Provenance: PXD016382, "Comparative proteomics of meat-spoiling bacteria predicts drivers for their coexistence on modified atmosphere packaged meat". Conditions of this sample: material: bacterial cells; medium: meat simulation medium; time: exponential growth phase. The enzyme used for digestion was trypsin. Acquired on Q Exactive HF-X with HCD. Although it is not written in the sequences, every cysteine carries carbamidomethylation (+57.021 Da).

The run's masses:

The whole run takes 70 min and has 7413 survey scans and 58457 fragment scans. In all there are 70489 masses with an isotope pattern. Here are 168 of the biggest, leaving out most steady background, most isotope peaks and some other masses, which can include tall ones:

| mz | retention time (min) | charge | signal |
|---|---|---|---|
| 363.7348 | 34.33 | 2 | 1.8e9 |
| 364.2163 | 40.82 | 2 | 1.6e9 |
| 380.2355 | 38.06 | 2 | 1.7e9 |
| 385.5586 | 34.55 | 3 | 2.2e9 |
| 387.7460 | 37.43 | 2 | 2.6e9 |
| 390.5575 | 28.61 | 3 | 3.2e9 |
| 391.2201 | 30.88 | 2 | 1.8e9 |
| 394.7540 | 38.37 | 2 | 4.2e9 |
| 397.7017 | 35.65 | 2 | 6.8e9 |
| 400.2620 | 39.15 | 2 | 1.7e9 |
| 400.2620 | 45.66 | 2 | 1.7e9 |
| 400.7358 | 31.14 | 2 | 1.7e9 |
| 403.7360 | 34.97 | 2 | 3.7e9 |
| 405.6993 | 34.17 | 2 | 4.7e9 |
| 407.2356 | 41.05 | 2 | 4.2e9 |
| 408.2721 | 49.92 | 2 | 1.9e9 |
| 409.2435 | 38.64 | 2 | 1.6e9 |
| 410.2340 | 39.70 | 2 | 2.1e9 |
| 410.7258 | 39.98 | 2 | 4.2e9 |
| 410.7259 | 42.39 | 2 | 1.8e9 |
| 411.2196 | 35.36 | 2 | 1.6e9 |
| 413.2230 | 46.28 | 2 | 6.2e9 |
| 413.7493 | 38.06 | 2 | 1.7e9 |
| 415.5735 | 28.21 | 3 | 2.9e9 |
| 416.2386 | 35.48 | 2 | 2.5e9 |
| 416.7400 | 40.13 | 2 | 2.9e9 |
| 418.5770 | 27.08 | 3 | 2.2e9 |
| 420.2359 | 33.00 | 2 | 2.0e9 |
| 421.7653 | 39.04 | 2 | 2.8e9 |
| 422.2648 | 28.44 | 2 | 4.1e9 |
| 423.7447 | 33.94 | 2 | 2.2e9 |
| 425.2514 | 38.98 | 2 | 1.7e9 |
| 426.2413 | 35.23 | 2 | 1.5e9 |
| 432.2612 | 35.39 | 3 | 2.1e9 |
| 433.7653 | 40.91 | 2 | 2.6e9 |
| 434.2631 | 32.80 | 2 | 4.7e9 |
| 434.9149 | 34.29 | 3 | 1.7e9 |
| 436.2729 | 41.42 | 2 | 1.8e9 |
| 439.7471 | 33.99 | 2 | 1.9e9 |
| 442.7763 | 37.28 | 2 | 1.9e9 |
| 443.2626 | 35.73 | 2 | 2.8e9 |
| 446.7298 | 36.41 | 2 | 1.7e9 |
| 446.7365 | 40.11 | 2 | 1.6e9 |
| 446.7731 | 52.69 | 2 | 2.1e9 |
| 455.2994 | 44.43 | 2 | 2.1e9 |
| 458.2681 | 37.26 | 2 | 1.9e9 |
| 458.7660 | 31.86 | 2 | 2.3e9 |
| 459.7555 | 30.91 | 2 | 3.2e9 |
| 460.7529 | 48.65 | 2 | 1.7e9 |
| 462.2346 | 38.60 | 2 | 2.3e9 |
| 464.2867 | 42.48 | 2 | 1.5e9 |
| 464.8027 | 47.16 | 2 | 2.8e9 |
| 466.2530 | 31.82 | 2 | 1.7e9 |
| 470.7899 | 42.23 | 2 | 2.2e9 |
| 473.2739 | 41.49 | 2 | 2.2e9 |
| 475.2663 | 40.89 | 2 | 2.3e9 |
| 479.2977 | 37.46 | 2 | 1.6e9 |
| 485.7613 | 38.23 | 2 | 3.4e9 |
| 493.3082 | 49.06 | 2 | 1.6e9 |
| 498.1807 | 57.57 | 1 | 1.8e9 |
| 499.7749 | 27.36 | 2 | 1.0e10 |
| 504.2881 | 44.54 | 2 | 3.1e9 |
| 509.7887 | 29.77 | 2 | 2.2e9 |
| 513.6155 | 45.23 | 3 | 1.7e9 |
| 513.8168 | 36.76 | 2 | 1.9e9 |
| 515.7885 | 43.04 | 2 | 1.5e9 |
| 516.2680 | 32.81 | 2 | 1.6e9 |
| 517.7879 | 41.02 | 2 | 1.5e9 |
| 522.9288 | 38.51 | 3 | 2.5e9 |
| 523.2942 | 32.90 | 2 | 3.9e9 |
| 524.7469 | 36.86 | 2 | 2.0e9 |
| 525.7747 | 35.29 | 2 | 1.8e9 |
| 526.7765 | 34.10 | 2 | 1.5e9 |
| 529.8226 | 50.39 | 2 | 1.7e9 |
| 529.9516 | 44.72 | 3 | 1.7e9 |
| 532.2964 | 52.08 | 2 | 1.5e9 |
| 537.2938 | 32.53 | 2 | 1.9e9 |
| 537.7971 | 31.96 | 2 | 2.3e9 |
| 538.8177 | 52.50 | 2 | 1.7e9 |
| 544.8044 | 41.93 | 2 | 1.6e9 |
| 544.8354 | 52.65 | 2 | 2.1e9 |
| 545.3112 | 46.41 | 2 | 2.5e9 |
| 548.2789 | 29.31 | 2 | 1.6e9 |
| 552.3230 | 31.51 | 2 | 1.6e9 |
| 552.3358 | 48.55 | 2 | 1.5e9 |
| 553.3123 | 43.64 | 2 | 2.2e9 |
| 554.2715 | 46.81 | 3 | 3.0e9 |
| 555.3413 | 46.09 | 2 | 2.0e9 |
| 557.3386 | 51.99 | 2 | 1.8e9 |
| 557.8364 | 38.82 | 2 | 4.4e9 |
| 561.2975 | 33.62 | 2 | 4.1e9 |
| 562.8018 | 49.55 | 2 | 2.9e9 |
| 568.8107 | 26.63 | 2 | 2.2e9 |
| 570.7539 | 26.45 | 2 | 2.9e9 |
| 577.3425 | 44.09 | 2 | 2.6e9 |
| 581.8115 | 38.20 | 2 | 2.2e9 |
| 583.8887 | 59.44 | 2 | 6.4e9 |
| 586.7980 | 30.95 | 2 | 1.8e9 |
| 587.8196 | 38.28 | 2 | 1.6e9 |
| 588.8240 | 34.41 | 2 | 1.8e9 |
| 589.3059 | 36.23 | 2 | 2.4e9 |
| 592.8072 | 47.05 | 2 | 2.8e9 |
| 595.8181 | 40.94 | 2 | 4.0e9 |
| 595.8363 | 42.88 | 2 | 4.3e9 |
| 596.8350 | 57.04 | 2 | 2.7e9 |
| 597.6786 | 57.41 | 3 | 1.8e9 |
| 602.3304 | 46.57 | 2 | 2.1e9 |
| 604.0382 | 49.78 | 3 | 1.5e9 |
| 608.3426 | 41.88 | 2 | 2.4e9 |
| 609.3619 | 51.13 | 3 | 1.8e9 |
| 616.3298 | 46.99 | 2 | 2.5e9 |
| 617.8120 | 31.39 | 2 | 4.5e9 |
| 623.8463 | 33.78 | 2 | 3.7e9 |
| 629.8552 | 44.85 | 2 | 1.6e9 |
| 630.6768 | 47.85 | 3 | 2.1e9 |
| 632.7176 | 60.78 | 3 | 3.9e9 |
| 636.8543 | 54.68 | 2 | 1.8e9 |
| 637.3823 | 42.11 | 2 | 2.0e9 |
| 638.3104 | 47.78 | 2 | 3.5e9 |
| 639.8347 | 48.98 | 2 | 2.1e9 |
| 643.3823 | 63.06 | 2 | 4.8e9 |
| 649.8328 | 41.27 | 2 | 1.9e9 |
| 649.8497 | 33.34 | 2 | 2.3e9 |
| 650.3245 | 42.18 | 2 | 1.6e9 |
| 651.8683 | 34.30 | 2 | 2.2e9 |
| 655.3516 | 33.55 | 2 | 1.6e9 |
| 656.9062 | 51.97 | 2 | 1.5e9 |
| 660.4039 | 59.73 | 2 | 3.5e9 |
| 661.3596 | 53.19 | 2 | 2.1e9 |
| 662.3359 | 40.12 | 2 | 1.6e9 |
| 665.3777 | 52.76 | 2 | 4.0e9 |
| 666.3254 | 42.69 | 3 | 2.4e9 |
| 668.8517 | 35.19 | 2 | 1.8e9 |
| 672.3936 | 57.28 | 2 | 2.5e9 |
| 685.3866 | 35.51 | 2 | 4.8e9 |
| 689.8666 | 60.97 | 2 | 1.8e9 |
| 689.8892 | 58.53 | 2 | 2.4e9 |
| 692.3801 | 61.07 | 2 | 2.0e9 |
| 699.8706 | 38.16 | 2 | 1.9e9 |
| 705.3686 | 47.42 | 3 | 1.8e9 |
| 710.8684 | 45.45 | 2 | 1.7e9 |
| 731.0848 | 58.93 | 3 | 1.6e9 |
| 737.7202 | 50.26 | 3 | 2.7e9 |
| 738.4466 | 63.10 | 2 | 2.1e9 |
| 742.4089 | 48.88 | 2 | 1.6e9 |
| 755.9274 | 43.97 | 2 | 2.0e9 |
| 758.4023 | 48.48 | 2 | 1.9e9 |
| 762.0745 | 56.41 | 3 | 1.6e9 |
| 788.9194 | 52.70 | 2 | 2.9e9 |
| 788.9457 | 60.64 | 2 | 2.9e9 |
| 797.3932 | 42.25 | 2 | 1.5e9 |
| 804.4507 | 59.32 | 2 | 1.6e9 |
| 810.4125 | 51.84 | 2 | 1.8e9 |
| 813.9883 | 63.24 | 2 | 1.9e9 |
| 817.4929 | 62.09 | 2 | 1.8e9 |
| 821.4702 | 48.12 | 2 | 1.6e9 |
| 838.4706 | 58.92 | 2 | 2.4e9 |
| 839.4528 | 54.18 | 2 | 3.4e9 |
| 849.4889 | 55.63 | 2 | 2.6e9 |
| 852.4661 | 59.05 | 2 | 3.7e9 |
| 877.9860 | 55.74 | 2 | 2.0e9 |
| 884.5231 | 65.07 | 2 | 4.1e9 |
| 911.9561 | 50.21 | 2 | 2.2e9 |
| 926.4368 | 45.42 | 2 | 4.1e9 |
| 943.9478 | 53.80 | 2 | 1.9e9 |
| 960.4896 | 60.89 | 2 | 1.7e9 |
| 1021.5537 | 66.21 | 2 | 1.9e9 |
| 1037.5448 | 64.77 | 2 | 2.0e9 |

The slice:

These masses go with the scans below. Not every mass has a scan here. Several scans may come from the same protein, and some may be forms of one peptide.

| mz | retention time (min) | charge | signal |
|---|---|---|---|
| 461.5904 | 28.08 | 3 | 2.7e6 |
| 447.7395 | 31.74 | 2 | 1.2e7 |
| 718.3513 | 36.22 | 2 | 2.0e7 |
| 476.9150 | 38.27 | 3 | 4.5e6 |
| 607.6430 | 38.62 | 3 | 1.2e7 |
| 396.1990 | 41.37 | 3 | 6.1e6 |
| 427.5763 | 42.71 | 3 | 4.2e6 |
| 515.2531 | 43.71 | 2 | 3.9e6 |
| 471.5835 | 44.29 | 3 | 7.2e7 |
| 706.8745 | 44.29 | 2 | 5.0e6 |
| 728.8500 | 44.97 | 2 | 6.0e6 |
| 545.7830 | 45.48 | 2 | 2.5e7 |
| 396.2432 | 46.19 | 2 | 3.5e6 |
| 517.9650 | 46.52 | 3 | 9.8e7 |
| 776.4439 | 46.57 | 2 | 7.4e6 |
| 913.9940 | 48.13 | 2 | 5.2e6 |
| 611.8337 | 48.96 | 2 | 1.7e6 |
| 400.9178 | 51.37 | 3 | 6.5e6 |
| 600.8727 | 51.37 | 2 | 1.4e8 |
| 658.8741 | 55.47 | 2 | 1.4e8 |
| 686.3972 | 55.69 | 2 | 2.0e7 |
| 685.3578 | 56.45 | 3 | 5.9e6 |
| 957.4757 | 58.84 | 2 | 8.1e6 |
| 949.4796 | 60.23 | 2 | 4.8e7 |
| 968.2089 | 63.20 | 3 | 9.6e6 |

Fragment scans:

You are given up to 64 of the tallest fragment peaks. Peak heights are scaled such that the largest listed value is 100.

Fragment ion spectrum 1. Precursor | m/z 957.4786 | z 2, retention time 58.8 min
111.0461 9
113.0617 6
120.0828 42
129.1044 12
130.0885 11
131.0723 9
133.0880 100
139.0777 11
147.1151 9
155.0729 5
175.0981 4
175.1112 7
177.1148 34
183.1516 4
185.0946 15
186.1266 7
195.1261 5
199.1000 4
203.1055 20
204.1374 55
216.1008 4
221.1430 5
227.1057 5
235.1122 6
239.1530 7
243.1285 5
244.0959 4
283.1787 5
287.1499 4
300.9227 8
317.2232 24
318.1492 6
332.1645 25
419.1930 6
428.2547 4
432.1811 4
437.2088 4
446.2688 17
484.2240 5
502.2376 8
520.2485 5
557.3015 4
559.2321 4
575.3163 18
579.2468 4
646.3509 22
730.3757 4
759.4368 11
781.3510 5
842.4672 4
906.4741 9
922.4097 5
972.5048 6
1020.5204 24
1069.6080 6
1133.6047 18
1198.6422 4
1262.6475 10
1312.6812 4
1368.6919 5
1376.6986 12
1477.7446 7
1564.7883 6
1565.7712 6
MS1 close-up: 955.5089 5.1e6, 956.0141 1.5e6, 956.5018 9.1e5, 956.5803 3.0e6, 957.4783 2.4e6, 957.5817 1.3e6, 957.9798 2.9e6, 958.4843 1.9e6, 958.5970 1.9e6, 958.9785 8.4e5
Proposed peptide: TTFSTNELNM[+15.9949]LAEEIGK
Confidence: 0.99
Labelled peaks: 204.1374 = y2, 120.0828 = F immonium, 332.1645 = b3-H2O, 1020.5204 = y9, 317.2232 = y3, 646.3509 = y6, 203.1055 = b2, 575.3163 = y5, 1133.6047 = y10, 446.2688 = y4, 185.0946 = b2-H2O, 129.1044 = y1-H2O, 1376.6986 = y12, 130.0885 = y1-NH3, 759.4368 = y7, 1262.6475 = y11, 906.4741 = y8, 147.1151 = y1, 1477.7446 = y13, 186.1266 = y2-H2O, 175.1112 = a2, 1069.6080 = y10-CH4SO, 1564.7883 = y14, 235.1122 = internal FS, 781.3510 = b7, 520.2485 = b5-H2O, 428.2547 = y4-H2O, 437.2088 = b4, 1198.6422 = y11-CH4SO, 730.3757 = y13-H2O^2, 432.1811 = internal STNE, 557.3015 = y5-H2O, 244.0959 = internal NE, 216.1008 = internal TN

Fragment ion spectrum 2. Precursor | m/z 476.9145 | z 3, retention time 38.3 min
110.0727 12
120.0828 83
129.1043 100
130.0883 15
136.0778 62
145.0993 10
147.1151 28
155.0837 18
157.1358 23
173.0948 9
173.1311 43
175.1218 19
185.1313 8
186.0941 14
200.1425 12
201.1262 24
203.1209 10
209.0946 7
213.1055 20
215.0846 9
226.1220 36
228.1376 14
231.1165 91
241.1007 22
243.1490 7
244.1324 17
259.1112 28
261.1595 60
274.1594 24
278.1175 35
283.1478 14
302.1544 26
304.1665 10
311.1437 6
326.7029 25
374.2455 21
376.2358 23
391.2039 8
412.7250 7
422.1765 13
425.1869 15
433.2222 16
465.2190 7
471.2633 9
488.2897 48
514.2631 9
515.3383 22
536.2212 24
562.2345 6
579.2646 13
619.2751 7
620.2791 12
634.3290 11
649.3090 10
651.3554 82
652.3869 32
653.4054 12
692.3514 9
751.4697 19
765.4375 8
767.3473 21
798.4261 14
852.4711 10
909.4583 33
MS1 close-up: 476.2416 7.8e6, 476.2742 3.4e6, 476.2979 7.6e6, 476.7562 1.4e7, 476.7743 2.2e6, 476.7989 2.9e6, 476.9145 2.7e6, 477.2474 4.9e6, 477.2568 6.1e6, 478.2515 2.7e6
Proposed peptide: LQM[+15.9949]INAEVMAHR
Confidence: 0.45
Alternative assignments: LQMINAEVM[+15.9949]AHR (prob. 0.15); none of these (prob. 0.40)
Labelled peaks (first sequence): 175.1218 = y1, 110.0727 = H immonium, 649.3090 = y11-H2O^2, 514.2631 = y4

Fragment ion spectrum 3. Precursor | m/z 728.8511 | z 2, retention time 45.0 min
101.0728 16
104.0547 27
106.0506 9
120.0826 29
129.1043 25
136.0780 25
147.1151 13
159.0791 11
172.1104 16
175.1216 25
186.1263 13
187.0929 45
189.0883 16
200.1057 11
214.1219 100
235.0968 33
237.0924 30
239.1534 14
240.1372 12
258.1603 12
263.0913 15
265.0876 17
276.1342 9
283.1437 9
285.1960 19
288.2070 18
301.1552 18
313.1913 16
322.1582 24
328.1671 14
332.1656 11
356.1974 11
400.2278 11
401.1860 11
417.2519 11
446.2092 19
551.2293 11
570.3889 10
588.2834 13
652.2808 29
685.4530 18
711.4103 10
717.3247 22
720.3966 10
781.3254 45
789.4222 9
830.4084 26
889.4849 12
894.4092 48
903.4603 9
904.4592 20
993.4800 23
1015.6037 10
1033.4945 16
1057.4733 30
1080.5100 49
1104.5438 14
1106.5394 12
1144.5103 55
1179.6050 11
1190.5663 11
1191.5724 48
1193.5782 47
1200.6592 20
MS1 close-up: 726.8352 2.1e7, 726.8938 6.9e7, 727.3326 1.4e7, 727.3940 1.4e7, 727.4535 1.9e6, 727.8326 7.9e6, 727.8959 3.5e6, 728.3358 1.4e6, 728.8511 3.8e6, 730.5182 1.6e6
Proposed peptide: GGVVSYLETNDM[+15.9949]R
Confidence: 0.99
Labelled peaks: 214.1219 = b3, 1144.5103 = y9, 1080.5100 = y9-CH4SO, 894.4092 = y7, 781.3254 = y6, 1057.4733 = y8, 652.2808 = y5, 104.0547 = M immonium, 830.4084 = y7-CH4SO, 136.0780 = Y immonium, 175.1216 = y1, 322.1582 = y2, 993.4800 = y8-CH4SO, 717.3247 = y6-CH4SO, 285.1960 = a4, 313.1913 = b4, 588.2834 = y5-CH4SO, 186.1263 = a3, 258.1603 = y2-CH4SO, 400.2278 = b5, 551.2293 = y4

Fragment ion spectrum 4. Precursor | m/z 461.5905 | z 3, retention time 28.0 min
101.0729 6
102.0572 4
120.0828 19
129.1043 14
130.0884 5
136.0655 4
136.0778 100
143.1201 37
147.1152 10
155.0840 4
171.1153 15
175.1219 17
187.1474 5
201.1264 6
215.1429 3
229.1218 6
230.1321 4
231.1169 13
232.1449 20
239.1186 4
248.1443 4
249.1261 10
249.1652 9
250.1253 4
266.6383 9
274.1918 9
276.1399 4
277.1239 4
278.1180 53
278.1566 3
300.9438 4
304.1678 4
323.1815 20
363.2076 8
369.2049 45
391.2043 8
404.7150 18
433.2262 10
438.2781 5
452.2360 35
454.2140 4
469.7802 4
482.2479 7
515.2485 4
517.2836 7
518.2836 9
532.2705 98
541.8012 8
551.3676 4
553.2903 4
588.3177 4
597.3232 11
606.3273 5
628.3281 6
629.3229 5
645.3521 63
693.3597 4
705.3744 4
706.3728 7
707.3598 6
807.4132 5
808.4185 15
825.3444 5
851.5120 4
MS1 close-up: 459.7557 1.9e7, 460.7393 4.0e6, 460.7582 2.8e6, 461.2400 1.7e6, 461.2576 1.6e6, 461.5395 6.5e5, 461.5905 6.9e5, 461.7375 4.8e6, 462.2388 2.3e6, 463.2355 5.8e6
Proposed peptide: not identified

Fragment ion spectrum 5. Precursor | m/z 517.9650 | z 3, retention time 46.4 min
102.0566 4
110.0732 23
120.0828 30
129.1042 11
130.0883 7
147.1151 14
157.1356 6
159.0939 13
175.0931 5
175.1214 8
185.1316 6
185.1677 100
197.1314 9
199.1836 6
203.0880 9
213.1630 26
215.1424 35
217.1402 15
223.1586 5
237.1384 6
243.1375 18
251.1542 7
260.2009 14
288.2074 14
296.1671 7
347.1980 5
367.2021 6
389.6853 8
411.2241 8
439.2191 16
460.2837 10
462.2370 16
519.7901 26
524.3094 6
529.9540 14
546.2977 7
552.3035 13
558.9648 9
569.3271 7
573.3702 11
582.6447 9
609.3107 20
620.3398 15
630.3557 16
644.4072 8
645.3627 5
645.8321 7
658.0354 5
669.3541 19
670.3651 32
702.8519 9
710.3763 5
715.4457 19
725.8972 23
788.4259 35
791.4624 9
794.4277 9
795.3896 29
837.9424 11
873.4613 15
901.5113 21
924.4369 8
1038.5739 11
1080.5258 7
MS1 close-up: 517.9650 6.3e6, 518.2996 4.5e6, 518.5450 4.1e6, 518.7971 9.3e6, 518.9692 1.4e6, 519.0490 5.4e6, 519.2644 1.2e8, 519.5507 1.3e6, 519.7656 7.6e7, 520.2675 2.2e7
Proposed peptide: VIAMVHLGTPSGEIK
Confidence: 0.99
Labelled peaks: 185.1677 = a2, 788.4259 = y8, 670.3651 = y13^2, 213.1630 = b2, 519.7901 = y10^2, 110.0732 = H immonium, 901.5113 = y9, 439.2191 = internal AMVH, 630.3557 = y6, 147.1151 = y1, 260.2009 = y2, 129.1042 = y1-H2O, 1038.5739 = y10, 569.3271 = y11^2, 130.0883 = y1-NH3, 102.0566 = E immonium

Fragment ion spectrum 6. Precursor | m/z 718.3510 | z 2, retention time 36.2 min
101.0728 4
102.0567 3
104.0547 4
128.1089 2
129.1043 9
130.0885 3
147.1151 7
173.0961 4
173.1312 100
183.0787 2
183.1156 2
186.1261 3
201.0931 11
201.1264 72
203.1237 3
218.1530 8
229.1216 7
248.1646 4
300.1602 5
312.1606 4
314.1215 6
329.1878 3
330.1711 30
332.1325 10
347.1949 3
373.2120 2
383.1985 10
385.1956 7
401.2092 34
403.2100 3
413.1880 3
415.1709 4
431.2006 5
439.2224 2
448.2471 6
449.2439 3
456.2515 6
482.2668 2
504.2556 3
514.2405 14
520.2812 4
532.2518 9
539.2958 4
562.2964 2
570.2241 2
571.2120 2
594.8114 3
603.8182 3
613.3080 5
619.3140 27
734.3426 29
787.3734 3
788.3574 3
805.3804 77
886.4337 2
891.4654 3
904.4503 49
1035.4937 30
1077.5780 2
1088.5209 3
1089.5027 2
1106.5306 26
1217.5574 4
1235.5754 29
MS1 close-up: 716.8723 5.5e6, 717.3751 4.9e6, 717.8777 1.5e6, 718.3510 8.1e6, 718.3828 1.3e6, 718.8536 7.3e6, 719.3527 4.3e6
Proposed peptide: TVEAMVADGNTEAK
Confidence: 0.99
Labelled peaks: 173.1312 = a2, 805.3804 = y8, 201.1264 = b2, 904.4503 = y9, 401.2092 = b4, 330.1711 = b3, 1035.4937 = y10, 734.3426 = y7, 1235.5754 = y12, 619.3140 = y6, 1106.5306 = y11, 514.2405 = b5-H2O, 332.1325 = internal EAM, 383.1985 = b4-H2O, 532.2518 = b5, 129.1043 = y1-H2O, 218.1530 = y2, 229.1216 = internal VE, 147.1151 = y1, 314.1215 = internal EAM-H2O, 448.2471 = y4, 300.1602 = internal VEA, 613.3080 = b6-H2O, 431.2006 = internal VEAM, 1217.5574 = y12-H2O, 104.0547 = M immonium, 312.1606 = b3-H2O, 347.1949 = y3, 788.3574 = y8-NH3, 329.1878 = y3-H2O, 787.3734 = y8-H2O, 102.0567 = E immonium, 130.0885 = y1-NH3, 1088.5209 = y11-H2O, 504.2556 = a5, 183.1156 = b2-H2O, 562.2964 = y5, 886.4337 = y9-H2O, 373.2120 = a4, 1089.5027 = b11

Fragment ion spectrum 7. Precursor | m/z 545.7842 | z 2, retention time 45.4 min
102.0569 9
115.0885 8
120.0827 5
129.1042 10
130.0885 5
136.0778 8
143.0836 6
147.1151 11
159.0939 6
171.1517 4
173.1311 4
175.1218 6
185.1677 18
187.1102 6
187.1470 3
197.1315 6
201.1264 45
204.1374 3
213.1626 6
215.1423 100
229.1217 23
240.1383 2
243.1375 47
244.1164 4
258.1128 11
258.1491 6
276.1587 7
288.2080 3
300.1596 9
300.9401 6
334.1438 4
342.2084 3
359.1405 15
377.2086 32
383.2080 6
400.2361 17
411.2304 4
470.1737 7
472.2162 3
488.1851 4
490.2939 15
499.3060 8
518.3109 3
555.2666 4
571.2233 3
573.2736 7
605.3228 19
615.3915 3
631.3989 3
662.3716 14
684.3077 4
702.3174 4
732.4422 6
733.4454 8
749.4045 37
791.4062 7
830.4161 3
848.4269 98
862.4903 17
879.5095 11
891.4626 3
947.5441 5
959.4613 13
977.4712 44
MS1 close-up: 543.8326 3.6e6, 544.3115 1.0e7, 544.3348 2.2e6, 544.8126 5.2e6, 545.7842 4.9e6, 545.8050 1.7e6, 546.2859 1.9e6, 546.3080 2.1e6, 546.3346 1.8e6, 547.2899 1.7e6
Proposed peptide: IEGWDITEK
Confidence: 0.99
Labelled peaks: 215.1423 = a2, 848.4269 = y7, 243.1375 = b2, 201.1264 = internal DI-CO, 977.4712 = y8, 377.2086 = y3, 229.1217 = internal DI, 605.3228 = y5, 359.1405 = internal GWD, 490.2939 = y4, 959.4613 = y8-H2O, 147.1151 = y1, 129.1042 = y1-H2O, 300.1596 = b3, 102.0569 = E immonium, 276.1587 = y2, 791.4062 = y6, 159.0939 = W immonium, 258.1491 = y2-H2O, 130.0885 = y1-NH3, 488.1851 = internal EGWD, 830.4161 = y7-H2O

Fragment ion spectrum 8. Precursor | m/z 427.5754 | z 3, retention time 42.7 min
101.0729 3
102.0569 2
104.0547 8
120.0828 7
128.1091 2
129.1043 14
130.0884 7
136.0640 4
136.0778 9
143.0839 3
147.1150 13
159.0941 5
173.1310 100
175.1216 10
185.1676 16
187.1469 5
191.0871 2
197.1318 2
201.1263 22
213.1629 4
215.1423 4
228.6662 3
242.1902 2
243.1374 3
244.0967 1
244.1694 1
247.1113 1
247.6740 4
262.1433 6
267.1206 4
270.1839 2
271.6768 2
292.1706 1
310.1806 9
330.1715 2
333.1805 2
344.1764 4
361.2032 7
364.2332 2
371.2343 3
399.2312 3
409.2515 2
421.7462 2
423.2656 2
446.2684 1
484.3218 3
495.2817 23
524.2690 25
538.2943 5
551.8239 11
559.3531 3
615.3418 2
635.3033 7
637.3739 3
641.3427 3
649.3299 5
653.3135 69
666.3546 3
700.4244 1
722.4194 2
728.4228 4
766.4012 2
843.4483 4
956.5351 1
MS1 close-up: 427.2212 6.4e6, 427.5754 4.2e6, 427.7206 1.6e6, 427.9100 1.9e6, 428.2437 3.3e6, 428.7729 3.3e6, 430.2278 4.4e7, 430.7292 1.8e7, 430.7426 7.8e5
Proposed peptide: LKEIMQDIYK
Confidence: 0.90
Labelled peaks: 129.1043 = y1-H2O, 147.1150 = y1, 136.0778 = Y immonium, 310.1806 = y2, 104.0547 = M immonium, 130.0884 = y1-NH3, 538.2943 = y4, 649.3299 = y5-NH3, 371.2343 = b3, 666.3546 = y5, 484.3218 = b4, 101.0729 = Q immonium, 423.2656 = y3, 242.1902 = b2, 102.0569 = E immonium, 292.1706 = y2-H2O

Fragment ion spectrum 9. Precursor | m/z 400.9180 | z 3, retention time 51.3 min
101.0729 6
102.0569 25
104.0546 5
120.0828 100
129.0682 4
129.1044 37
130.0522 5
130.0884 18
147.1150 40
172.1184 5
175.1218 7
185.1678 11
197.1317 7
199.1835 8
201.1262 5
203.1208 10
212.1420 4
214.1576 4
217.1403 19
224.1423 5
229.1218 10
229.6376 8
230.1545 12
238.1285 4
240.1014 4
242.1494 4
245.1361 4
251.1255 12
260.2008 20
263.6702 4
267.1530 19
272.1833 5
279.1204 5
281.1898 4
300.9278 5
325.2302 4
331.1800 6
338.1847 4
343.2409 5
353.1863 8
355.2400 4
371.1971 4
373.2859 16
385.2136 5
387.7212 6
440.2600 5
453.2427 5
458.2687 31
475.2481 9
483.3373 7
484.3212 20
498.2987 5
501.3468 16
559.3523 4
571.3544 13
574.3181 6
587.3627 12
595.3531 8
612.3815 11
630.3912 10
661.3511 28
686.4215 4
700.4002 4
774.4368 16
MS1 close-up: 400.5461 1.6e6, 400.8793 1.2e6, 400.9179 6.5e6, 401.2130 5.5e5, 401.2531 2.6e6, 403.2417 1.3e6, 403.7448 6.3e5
Proposed peptide: TKIDLEQLIK
Confidence: 0.99
Labelled peaks: 147.1150 = y1, 129.1044 = y1-H2O, 458.2687 = b4, 102.0569 = E immonium, 484.3212 = y4-NH3, 260.2008 = y2, 130.0884 = y1-NH3, 501.3468 = y4, 373.2859 = y3, 571.3544 = b5, 230.1545 = b2, 612.3815 = y5-H2O, 630.3912 = y5, 353.1863 = internal LEQ-H2O, 229.6376 = b4^2, 483.3373 = y4-H2O, 101.0729 = Q immonium, 440.2600 = b4-H2O, 343.2409 = b3, 700.4002 = b6, 325.2302 = b3-H2O, 212.1420 = b2-H2O, 371.1971 = internal LEQ, 355.2400 = internal QLI

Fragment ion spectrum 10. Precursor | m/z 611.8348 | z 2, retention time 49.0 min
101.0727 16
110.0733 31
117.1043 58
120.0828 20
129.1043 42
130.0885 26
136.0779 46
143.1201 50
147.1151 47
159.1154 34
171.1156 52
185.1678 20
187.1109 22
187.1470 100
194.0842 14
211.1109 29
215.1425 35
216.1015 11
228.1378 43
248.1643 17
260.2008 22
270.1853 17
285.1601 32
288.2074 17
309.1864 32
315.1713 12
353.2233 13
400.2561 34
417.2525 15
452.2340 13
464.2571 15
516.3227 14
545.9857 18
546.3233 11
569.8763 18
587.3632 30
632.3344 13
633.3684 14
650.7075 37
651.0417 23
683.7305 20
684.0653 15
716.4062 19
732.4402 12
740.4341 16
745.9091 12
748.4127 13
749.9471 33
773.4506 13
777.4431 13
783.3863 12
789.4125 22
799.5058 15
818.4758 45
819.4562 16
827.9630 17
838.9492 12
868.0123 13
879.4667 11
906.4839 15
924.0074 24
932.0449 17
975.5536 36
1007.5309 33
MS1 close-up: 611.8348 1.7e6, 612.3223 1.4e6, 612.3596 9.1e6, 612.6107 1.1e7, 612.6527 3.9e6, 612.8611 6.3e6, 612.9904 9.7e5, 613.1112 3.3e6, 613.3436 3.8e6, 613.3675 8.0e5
Proposed peptide: unassigned

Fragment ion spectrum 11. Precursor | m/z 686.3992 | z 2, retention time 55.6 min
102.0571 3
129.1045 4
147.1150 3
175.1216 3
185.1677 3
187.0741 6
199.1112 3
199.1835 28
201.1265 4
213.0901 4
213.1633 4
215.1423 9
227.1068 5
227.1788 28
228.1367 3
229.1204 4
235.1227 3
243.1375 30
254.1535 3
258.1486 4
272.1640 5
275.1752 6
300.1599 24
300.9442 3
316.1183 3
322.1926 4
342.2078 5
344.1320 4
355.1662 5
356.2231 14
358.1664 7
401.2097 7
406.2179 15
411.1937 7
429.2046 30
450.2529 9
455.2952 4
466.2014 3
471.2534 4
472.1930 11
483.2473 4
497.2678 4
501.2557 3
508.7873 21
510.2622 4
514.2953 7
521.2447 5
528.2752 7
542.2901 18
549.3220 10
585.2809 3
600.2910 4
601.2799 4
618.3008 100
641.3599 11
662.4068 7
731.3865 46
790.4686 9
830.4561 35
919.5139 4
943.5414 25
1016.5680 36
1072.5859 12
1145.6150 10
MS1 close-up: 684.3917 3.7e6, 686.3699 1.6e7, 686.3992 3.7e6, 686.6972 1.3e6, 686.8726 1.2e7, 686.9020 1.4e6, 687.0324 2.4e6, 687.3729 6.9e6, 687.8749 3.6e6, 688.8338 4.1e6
Proposed peptide: ILEPEQLVQFR
Confidence: 0.99
Labelled peaks: 1016.5680 = y8, 199.1835 = a2, 227.1788 = b2, 508.7873 = y8^2, 356.2231 = b3, 1145.6150 = y9, 549.3220 = y4, 450.2529 = y3, 790.4686 = y6, 662.4068 = y5, 355.1662 = internal PEQ, 919.5139 = y7, 322.1926 = y2, 175.1216 = y1, 102.0571 = E immonium
Apparently also in the isolation window: ADIELVIPDMQK (2+), giving 147.1150 = y1, 187.0741 = b2, 275.1752 = y2, 300.1599 = b3, 406.2179 = y3, 429.2046 = b4, 521.2447 = y4, 542.2901 = b5, 618.3008 = y5, 641.3599 = b6, 731.3865 = y6, 830.4561 = y7, 943.5414 = y8, 1072.5859 = y9

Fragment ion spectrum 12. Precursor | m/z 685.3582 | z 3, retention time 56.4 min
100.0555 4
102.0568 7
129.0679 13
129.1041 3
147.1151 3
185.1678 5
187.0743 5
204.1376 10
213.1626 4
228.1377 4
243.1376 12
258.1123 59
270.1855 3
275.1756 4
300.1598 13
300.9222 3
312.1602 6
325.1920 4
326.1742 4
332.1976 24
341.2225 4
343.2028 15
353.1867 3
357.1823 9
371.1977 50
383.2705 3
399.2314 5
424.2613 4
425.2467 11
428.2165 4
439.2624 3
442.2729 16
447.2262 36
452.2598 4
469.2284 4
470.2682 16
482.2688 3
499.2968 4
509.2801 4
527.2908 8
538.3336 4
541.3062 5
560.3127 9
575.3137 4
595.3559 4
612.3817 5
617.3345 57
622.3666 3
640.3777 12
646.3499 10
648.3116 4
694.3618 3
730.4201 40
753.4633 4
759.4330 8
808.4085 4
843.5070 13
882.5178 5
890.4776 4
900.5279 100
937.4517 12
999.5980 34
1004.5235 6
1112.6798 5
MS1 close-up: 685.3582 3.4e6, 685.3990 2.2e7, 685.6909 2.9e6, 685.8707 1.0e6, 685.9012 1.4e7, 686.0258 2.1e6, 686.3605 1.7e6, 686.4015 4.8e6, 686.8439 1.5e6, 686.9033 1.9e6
Relative to scan 1, the neutral mass is about 140.11 Da heavier. Recurring here: that scan's y1, y2, y5, y6 and y7.
Proposed peptide: RTTFSTNELNMLAEEIGK
Confidence: 0.90
Labelled peaks: 937.4517 = b8, 204.1376 = y2, 646.3499 = y6, 759.4330 = y7, 102.0568 = E immonium, 1004.5235 = y9, 808.4085 = b7, 575.3137 = y5, 469.2284 = b8^2, 890.4776 = y8, 648.3116 = b11^2, 694.3618 = b6, 129.1041 = y1-H2O, 147.1151 = y1

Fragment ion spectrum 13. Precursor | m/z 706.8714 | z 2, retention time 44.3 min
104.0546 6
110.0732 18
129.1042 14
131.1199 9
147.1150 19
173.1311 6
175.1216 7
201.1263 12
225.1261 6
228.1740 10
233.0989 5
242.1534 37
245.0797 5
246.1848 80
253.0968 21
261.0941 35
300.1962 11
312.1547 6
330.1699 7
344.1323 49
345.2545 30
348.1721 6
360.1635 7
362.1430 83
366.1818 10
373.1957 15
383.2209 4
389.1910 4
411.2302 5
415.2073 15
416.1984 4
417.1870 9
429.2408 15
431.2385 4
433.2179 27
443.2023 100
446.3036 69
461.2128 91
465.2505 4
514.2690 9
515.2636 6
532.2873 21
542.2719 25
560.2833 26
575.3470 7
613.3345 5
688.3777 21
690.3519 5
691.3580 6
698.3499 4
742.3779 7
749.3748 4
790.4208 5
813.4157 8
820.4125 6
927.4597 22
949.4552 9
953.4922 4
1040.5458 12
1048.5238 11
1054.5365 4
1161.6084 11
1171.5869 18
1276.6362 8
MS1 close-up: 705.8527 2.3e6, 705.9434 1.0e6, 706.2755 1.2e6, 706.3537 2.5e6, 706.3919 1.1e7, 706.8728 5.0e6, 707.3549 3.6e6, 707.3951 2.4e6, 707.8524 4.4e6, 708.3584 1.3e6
Proposed peptide: LQMINAEVMAHR
Confidence: 0.99
Labelled peaks: 242.1534 = b2, 927.4597 = y8, 110.0732 = H immonium, 1171.5869 = y10, 373.1957 = b3, 1040.5458 = y9, 813.4157 = y7, 742.3779 = y6, 175.1216 = y1, 225.1261 = b2-NH3, 104.0546 = M immonium, 613.3345 = y5, 383.2209 = y3

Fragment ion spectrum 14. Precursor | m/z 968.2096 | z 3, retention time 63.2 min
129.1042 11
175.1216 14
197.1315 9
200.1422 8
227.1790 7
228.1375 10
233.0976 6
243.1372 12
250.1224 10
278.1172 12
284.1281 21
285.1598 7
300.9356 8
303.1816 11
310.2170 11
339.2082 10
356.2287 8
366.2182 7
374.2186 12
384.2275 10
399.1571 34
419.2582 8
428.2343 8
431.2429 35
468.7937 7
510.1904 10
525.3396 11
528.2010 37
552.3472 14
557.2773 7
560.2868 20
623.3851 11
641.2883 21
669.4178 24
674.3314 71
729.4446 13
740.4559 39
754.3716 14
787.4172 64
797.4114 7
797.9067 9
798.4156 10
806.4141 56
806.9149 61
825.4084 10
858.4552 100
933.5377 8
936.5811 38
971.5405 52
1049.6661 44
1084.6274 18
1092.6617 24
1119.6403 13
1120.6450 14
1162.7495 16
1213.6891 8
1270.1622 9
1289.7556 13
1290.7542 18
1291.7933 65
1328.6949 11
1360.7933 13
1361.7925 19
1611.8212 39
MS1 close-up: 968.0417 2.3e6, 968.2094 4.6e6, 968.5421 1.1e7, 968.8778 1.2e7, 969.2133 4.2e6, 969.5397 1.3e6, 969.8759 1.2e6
Proposed peptide: KIQWIAPVILEPGEDELLALNEGAQR
Confidence: 0.99
Labelled peaks: 858.4552 = y8, 674.3314 = y6, 1291.7933 = b11, 787.4172 = y7, 806.9149 = y15^2 M+1, 806.4141 = y15^2, 971.5405 = y9, 1049.6661 = b9, 1611.8212 = y15, 740.4559 = b6, 936.5811 = b8, 528.2010 = internal PGEDE, 431.2429 = y4, 399.1571 = internal PGED, 669.4178 = b5, 641.2883 = internal PGEDEL, 284.1281 = internal EPG, 560.2868 = y5, 1084.6274 = y10, 1162.7495 = b10, 552.3472 = internal PVILE, 175.1216 = y1, 374.2186 = y3, 243.1372 = internal LE, 525.3396 = b9^2, 1328.6949 = y12, 310.2170 = internal PVI, 303.1816 = y2, 228.1375 = internal LN, 798.4156 = y15-NH3^2 M+1, 197.1315 = internal PV, 797.9067 = y15-NH3^2, 200.1422 = internal LN-CO, 419.2582 = b7^2, 428.2343 = internal IQW, 797.4114 = y15-H2O^2, 227.1790 = internal IL, 468.7937 = b8^2
Apparently also in the isolation window: TMATGIAGLSVTVDSLSAIK (2+), giving 233.0976 = b2, 933.5377 = y9, 1119.6403 = y11, 1289.7556 = y13, 1360.7933 = y14

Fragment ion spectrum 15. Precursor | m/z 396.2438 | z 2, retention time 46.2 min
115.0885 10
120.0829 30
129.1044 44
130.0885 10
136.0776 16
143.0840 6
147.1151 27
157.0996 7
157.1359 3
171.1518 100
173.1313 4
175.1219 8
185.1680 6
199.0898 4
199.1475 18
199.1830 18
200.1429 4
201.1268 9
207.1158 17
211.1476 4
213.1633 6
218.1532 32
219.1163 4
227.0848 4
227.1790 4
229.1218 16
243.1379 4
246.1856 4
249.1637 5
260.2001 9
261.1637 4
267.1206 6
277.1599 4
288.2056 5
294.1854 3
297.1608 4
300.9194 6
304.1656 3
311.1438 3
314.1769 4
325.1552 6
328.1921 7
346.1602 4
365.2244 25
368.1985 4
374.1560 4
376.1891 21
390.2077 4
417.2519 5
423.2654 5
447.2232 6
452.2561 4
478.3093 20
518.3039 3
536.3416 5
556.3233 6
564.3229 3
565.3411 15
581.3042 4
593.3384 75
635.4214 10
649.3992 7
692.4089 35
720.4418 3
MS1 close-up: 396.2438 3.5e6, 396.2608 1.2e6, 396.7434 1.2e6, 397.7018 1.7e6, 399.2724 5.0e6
Proposed peptide: VVDLFAK
Confidence: 0.99
Labelled peaks: 171.1518 = a2, 593.3384 = y5, 129.1044 = y1-H2O, 692.4089 = y6, 218.1532 = y2, 120.0829 = F immonium, 147.1151 = y1, 365.2244 = y3, 478.3093 = y4, 199.1475 = b2, 229.1218 = internal DL, 130.0885 = y1-NH3, 201.1268 = y2-NH3, 328.1921 = internal VDL, 556.3233 = b5-H2O, 219.1163 = internal FA, 314.1769 = b3, 200.1429 = y2-H2O, 261.1637 = internal LF

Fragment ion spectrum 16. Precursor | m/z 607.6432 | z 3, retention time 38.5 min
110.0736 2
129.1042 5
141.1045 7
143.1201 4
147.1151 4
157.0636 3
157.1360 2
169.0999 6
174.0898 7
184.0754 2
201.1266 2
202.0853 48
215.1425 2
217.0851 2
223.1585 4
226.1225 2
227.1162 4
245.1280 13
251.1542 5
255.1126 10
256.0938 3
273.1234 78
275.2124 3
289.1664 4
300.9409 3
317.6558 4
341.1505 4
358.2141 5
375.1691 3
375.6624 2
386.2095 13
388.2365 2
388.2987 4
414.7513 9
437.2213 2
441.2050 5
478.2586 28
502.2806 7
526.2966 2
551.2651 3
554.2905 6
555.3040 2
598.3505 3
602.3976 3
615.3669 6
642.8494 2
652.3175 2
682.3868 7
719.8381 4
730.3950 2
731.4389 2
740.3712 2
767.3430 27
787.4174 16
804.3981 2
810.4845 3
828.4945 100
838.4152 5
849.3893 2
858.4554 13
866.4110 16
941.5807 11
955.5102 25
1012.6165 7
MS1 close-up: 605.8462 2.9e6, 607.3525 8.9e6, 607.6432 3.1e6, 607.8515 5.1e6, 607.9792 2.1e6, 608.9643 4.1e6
Proposed peptide: HIGENTDVPAGDINVGGR
Confidence: 0.99
Labelled peaks: 478.2586 = y10^2, 767.3430 = b7, 955.5102 = y10, 866.4110 = b8, 787.4174 = y8, 858.4554 = y9, 502.2806 = y5, 615.3669 = y6, 251.1542 = b2, 838.4152 = a8, 317.6558 = b6-H2O^2, 341.1505 = internal PAGD, 289.1664 = y3, 223.1585 = a2, 375.1691 = b7-H2O^2, 551.2651 = b5, 437.2213 = b4, 110.0736 = H immonium, 226.1225 = internal PAG, 730.3950 = y7, 388.2365 = y4, 849.3893 = b8-NH3, 652.3175 = b6, 375.6624 = b7-NH3^2
Apparently also in the isolation window: NSAIPEVDLKK (2+), giving 147.1151 = y1, 202.0853 = b2, 273.1234 = b3, 275.2124 = y2, 386.2095 = b4, 388.2987 = y3, 602.3976 = y5, 731.4389 = y6, 828.4945 = y7, 941.5807 = y8, 1012.6165 = y9

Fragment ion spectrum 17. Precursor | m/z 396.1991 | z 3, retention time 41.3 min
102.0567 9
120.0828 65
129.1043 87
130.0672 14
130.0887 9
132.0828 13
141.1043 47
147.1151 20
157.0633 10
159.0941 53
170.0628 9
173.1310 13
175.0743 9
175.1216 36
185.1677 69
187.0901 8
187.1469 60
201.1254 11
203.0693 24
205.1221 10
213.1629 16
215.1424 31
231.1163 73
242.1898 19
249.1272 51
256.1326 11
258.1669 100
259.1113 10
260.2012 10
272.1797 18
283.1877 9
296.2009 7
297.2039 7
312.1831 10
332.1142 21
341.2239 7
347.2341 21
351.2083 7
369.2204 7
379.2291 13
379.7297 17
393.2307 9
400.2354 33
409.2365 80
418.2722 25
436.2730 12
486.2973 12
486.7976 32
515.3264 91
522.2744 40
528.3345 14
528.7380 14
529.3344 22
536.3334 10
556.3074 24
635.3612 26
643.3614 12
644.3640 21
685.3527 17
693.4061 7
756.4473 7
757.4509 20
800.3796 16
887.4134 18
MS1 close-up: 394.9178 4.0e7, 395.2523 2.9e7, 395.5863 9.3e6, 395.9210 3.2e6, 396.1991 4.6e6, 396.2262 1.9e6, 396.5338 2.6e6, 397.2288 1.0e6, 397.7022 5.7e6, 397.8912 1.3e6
Proposed peptide: IWSDEFPHR
Confidence: 0.98
Labelled peaks: 409.2365 = y3, 120.0828 = F immonium, 159.0941 = W immonium, 175.1216 = y1, 556.3074 = y4, 332.1142 = internal SDE, 887.4134 = y7, 272.1797 = a2, 685.3527 = y5, 800.3796 = y6, 528.7380 = y8-NH3^2, 205.1221 = y3^2, 312.1831 = y2, 102.0567 = E immonium
Apparently also in the isolation window: LVTLLDKPAGR (3+), giving 213.1629 = b2, 400.2354 = y4, 528.3345 = y5, 643.3614 = y6, 756.4473 = y7

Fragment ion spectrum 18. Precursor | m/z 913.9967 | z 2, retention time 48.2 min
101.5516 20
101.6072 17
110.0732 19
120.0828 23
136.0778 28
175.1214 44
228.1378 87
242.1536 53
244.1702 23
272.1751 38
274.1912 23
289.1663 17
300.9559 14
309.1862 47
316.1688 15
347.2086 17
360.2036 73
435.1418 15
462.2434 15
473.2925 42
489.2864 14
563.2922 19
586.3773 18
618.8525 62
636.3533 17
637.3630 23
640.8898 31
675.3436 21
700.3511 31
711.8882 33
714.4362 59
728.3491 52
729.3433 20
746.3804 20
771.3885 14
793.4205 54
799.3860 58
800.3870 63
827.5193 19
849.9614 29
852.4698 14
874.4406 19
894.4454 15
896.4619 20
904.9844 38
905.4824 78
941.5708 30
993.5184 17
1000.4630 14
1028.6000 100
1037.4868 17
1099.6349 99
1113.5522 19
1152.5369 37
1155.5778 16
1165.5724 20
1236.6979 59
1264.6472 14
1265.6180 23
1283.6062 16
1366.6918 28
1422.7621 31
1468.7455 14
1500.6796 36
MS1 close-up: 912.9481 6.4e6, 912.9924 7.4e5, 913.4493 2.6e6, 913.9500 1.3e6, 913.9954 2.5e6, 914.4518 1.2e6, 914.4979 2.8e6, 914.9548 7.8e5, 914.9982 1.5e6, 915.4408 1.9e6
Proposed peptide: GALYGEHASNLGALIANR
Confidence: 0.99
Labelled peaks: 1028.6000 = y10, 1099.6349 = y11, 228.1378 = internal NL, 905.4824 = precursor-NH3^2, 360.2036 = y3, 618.8525 = y12^2, 714.4362 = y7, 1236.6979 = y12, 799.3860 = b8, 793.4205 = y15^2, 242.1536 = b3, 728.3491 = b7, 175.1214 = y1, 473.2925 = y4, 904.9844 = precursor-H2O^2, 711.8882 = y14^2, 1422.7621 = y14, 700.3511 = a7, 941.5708 = y9, 849.9614 = y16^2, 136.0778 = Y immonium, 110.0732 = H immonium, 827.5193 = y8, 1113.5522 = b11, 586.3773 = y5, 289.1663 = y2, 462.2434 = b5, 1000.4630 = b10, 771.3885 = a8
Apparently also in the isolation window: FSVQTLDYQAGDEAGVK (2+), giving 563.2922 = b5, 675.3436 = y7, 746.3804 = y8, 874.4406 = y9, 1152.5369 = y11, 1265.6180 = y12

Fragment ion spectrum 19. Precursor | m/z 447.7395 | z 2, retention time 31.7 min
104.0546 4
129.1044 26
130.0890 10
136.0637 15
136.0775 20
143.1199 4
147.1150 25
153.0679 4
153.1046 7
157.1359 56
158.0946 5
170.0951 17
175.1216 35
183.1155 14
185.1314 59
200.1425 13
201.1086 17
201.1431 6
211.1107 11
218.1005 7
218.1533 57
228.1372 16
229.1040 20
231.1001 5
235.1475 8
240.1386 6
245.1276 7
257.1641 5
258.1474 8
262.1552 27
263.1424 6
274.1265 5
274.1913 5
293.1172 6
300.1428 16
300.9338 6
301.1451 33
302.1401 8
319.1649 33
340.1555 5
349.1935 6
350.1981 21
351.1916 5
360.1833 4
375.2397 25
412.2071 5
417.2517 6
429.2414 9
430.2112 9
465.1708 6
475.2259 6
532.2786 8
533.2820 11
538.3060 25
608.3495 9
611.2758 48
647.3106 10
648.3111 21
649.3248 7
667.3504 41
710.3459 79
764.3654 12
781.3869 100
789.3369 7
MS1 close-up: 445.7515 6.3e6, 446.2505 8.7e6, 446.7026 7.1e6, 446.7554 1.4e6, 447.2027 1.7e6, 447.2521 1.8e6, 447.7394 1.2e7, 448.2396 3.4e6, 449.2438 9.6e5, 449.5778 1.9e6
Proposed peptide: IAVYEGDK
Confidence: 0.85
Alternative assignments: none of these (prob. 0.15)
Labelled peaks: 781.3869 = y7, 710.3459 = y6, 185.1314 = b2, 157.1359 = a2, 611.2758 = y5, 319.1649 = y3, 129.1044 = y1-H2O, 147.1150 = y1, 136.0775 = Y immonium, 130.0890 = y1-NH3, 235.1475 = internal VY-CO, 302.1401 = y3-NH3, 465.1708 = internal YEGD, 263.1424 = internal VY, 293.1172 = internal YE

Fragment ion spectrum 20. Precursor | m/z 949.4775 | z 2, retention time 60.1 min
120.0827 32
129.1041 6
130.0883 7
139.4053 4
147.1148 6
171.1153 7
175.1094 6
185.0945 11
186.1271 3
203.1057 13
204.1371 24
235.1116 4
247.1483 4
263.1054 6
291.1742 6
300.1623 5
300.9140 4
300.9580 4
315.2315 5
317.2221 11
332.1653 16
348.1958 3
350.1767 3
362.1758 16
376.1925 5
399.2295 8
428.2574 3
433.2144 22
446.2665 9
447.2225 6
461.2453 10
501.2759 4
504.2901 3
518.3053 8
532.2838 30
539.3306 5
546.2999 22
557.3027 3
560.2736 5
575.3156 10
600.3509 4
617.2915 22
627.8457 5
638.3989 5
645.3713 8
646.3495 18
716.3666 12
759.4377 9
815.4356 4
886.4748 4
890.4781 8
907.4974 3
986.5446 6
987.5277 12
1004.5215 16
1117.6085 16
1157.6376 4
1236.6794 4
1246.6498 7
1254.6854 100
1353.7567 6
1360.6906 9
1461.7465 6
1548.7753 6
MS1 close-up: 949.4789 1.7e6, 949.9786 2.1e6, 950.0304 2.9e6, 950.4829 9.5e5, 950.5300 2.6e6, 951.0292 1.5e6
Against scan 1, the neutral mass is about 16.00 Da lighter. Recurring here: scan 1's b2, y1, y2, y3, y4, y5, y6 and y7. Moved by the same mass: scan 1's y8 to 890.4781, y9 to 1004.5215, y10 to 1117.6085, y11 to 1246.6498, y12 to 1360.6906.
Proposed peptide: TTFSTNELNMLAEEIGK
Confidence: 0.99
Labelled peaks: 120.0827 = F immonium, 204.1371 = y2, 646.3495 = y6, 1004.5215 = y9, 1117.6085 = y10, 332.1653 = b3-H2O, 203.1057 = b2, 185.0945 = b2-H2O, 317.2221 = y3, 575.3156 = y5, 1360.6906 = y12, 446.2665 = y4, 759.4377 = y7, 890.4781 = y8, 1246.6498 = y11, 130.0883 = y1-NH3, 1461.7465 = y13, 1548.7753 = y14, 175.1094 = a2, 129.1041 = y1-H2O, 147.1148 = y1, 300.1623 = internal EIG, 350.1767 = b3, 186.1271 = y2-H2O, 557.3027 = y5-H2O, 428.2574 = y4-H2O

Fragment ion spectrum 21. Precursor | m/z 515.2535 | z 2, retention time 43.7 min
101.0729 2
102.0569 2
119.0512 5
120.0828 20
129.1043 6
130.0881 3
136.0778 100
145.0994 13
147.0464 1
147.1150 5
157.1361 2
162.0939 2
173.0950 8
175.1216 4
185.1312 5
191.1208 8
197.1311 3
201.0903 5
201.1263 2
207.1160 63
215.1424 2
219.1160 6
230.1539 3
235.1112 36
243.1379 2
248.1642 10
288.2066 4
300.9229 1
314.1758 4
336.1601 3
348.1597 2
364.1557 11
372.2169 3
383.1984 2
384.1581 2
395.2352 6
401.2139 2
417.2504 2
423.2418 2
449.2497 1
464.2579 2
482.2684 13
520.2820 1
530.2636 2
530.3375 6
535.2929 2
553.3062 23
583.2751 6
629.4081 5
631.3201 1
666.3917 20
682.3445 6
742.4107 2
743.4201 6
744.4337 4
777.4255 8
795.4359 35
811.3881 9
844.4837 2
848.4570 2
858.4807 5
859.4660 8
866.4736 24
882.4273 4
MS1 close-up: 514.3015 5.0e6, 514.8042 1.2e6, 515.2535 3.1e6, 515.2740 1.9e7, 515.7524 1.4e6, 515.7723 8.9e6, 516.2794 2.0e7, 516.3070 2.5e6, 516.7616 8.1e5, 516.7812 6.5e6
Proposed peptide: FAEVCFTR
Confidence: 0.90
Labelled peaks: 120.0828 = F immonium, 811.3881 = y6, 191.1208 = a2, 219.1160 = b2, 583.2751 = y4, 682.3445 = y5, 882.4273 = y7, 175.1216 = y1, 348.1597 = b3, 423.2418 = y3, 102.0569 = E immonium
Apparently also in the isolation window: YAELASFTK (2+), giving 147.1150 = y1, 235.1112 = b2, 248.1642 = y2, 364.1557 = b3, 395.2352 = y3, 482.2684 = y4, 553.3062 = y5, 666.3917 = y6, 795.4359 = y7, 866.4736 = y8

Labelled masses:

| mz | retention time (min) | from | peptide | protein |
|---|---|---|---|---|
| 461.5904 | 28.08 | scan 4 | unassigned | - |
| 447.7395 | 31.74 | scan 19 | IAVYEGDK | buk |
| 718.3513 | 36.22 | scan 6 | TVEAMVADGNTEAK | buk |
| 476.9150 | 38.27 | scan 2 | LQM[+15.9949]INAEVMAHR (only a guess) | DUF1128 domain-containing protein (A0A1D2LEA2), if the peptide is right |
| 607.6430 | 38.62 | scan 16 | HIGENTDVPAGDINVGGR | gdhA |
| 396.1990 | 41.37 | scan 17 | IWSDEFPHR | MarR family transcriptional regulator (A0A1D2L726) |
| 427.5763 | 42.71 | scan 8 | LKEIMQDIYK | gdhA |
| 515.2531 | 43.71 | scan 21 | FAEVCFTR | 6-phospho-beta-glucosidase (A0A1D2LVZ2) |
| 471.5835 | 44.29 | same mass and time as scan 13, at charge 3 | LQMINAEVMAHR | DUF1128 domain-containing protein (A0A1D2LEA2) |
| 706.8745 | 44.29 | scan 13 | LQMINAEVMAHR | DUF1128 domain-containing protein (A0A1D2LEA2) |
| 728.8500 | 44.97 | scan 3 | GGVVSYLETNDM[+15.9949]R | buk |
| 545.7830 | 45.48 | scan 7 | IEGWDITEK | XRE family transcriptional regulator (A0A291BWE1) |
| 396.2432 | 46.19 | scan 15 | VVDLFAK | 6-phospho-beta-glucosidase (A0A1D2LVZ2) |
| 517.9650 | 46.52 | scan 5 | VIAMVHLGTPSGEIK | Nitroreductase domain-containing protein (A0A1D2LPN2) |
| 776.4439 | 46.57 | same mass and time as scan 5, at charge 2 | VIAMVHLGTPSGEIK | Nitroreductase domain-containing protein (A0A1D2LPN2) |
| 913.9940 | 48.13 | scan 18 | GALYGEHASNLGALIANR | buk |
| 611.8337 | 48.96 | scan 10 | unassigned | - |
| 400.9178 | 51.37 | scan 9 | TKIDLEQLIK | Nitroreductase domain-containing protein (A0A1D2LPN2) |
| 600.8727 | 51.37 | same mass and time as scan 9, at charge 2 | TKIDLEQLIK | Nitroreductase domain-containing protein (A0A1D2LPN2) |
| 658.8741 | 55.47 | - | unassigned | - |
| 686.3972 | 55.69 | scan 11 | ILEPEQLVQFR | gdhA |
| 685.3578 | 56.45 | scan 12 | RTTFSTNELNMLAEEIGK | DUF1128 domain-containing protein (A0A1D2LEA2) |
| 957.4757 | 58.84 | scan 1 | TTFSTNELNM[+15.9949]LAEEIGK | DUF1128 domain-containing protein (A0A1D2LEA2) |
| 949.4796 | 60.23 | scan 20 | TTFSTNELNMLAEEIGK | DUF1128 domain-containing protein (A0A1D2LEA2) |
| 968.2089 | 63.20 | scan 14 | KIQWIAPVILEPGEDELLALNEGAQR | buk |

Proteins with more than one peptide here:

- Scans 1, 12, 13 and 20: 3 peptides of DUF1128 domain-containing protein (CNY62_08725, A0A1D2LEA2). These scans cover residues 22-33 and 53-70 of its 76 residues. Scan 2 may belong here too.
- Scans 3, 6, 14, 18 and 19: 5 peptides of Probable butyrate kinase (buk, A0A1D2L7A5). These scans cover residues 17-24, 99-116, 246-272 and 319-344 of its 363 residues.
- Scans 5 and 9: 2 peptides of Nitroreductase domain-containing protein (CNY62_03280, A0A1D2LPN2). These scans cover residues 2-11 and 147-161 of its 178 residues.
- Scans 8, 11 and 16: 3 peptides of Glutamate dehydrogenase (gdhA, A0A1D2LUZ6). These scans cover residues 57-67, 160-177 and 405-414 of its 451 residues.
- Scans 15 and 21: 2 peptides of 6-phospho-beta-glucosidase (CNY62_08265, A0A1D2LVZ2). These scans cover residues 150-164 of its 480 residues.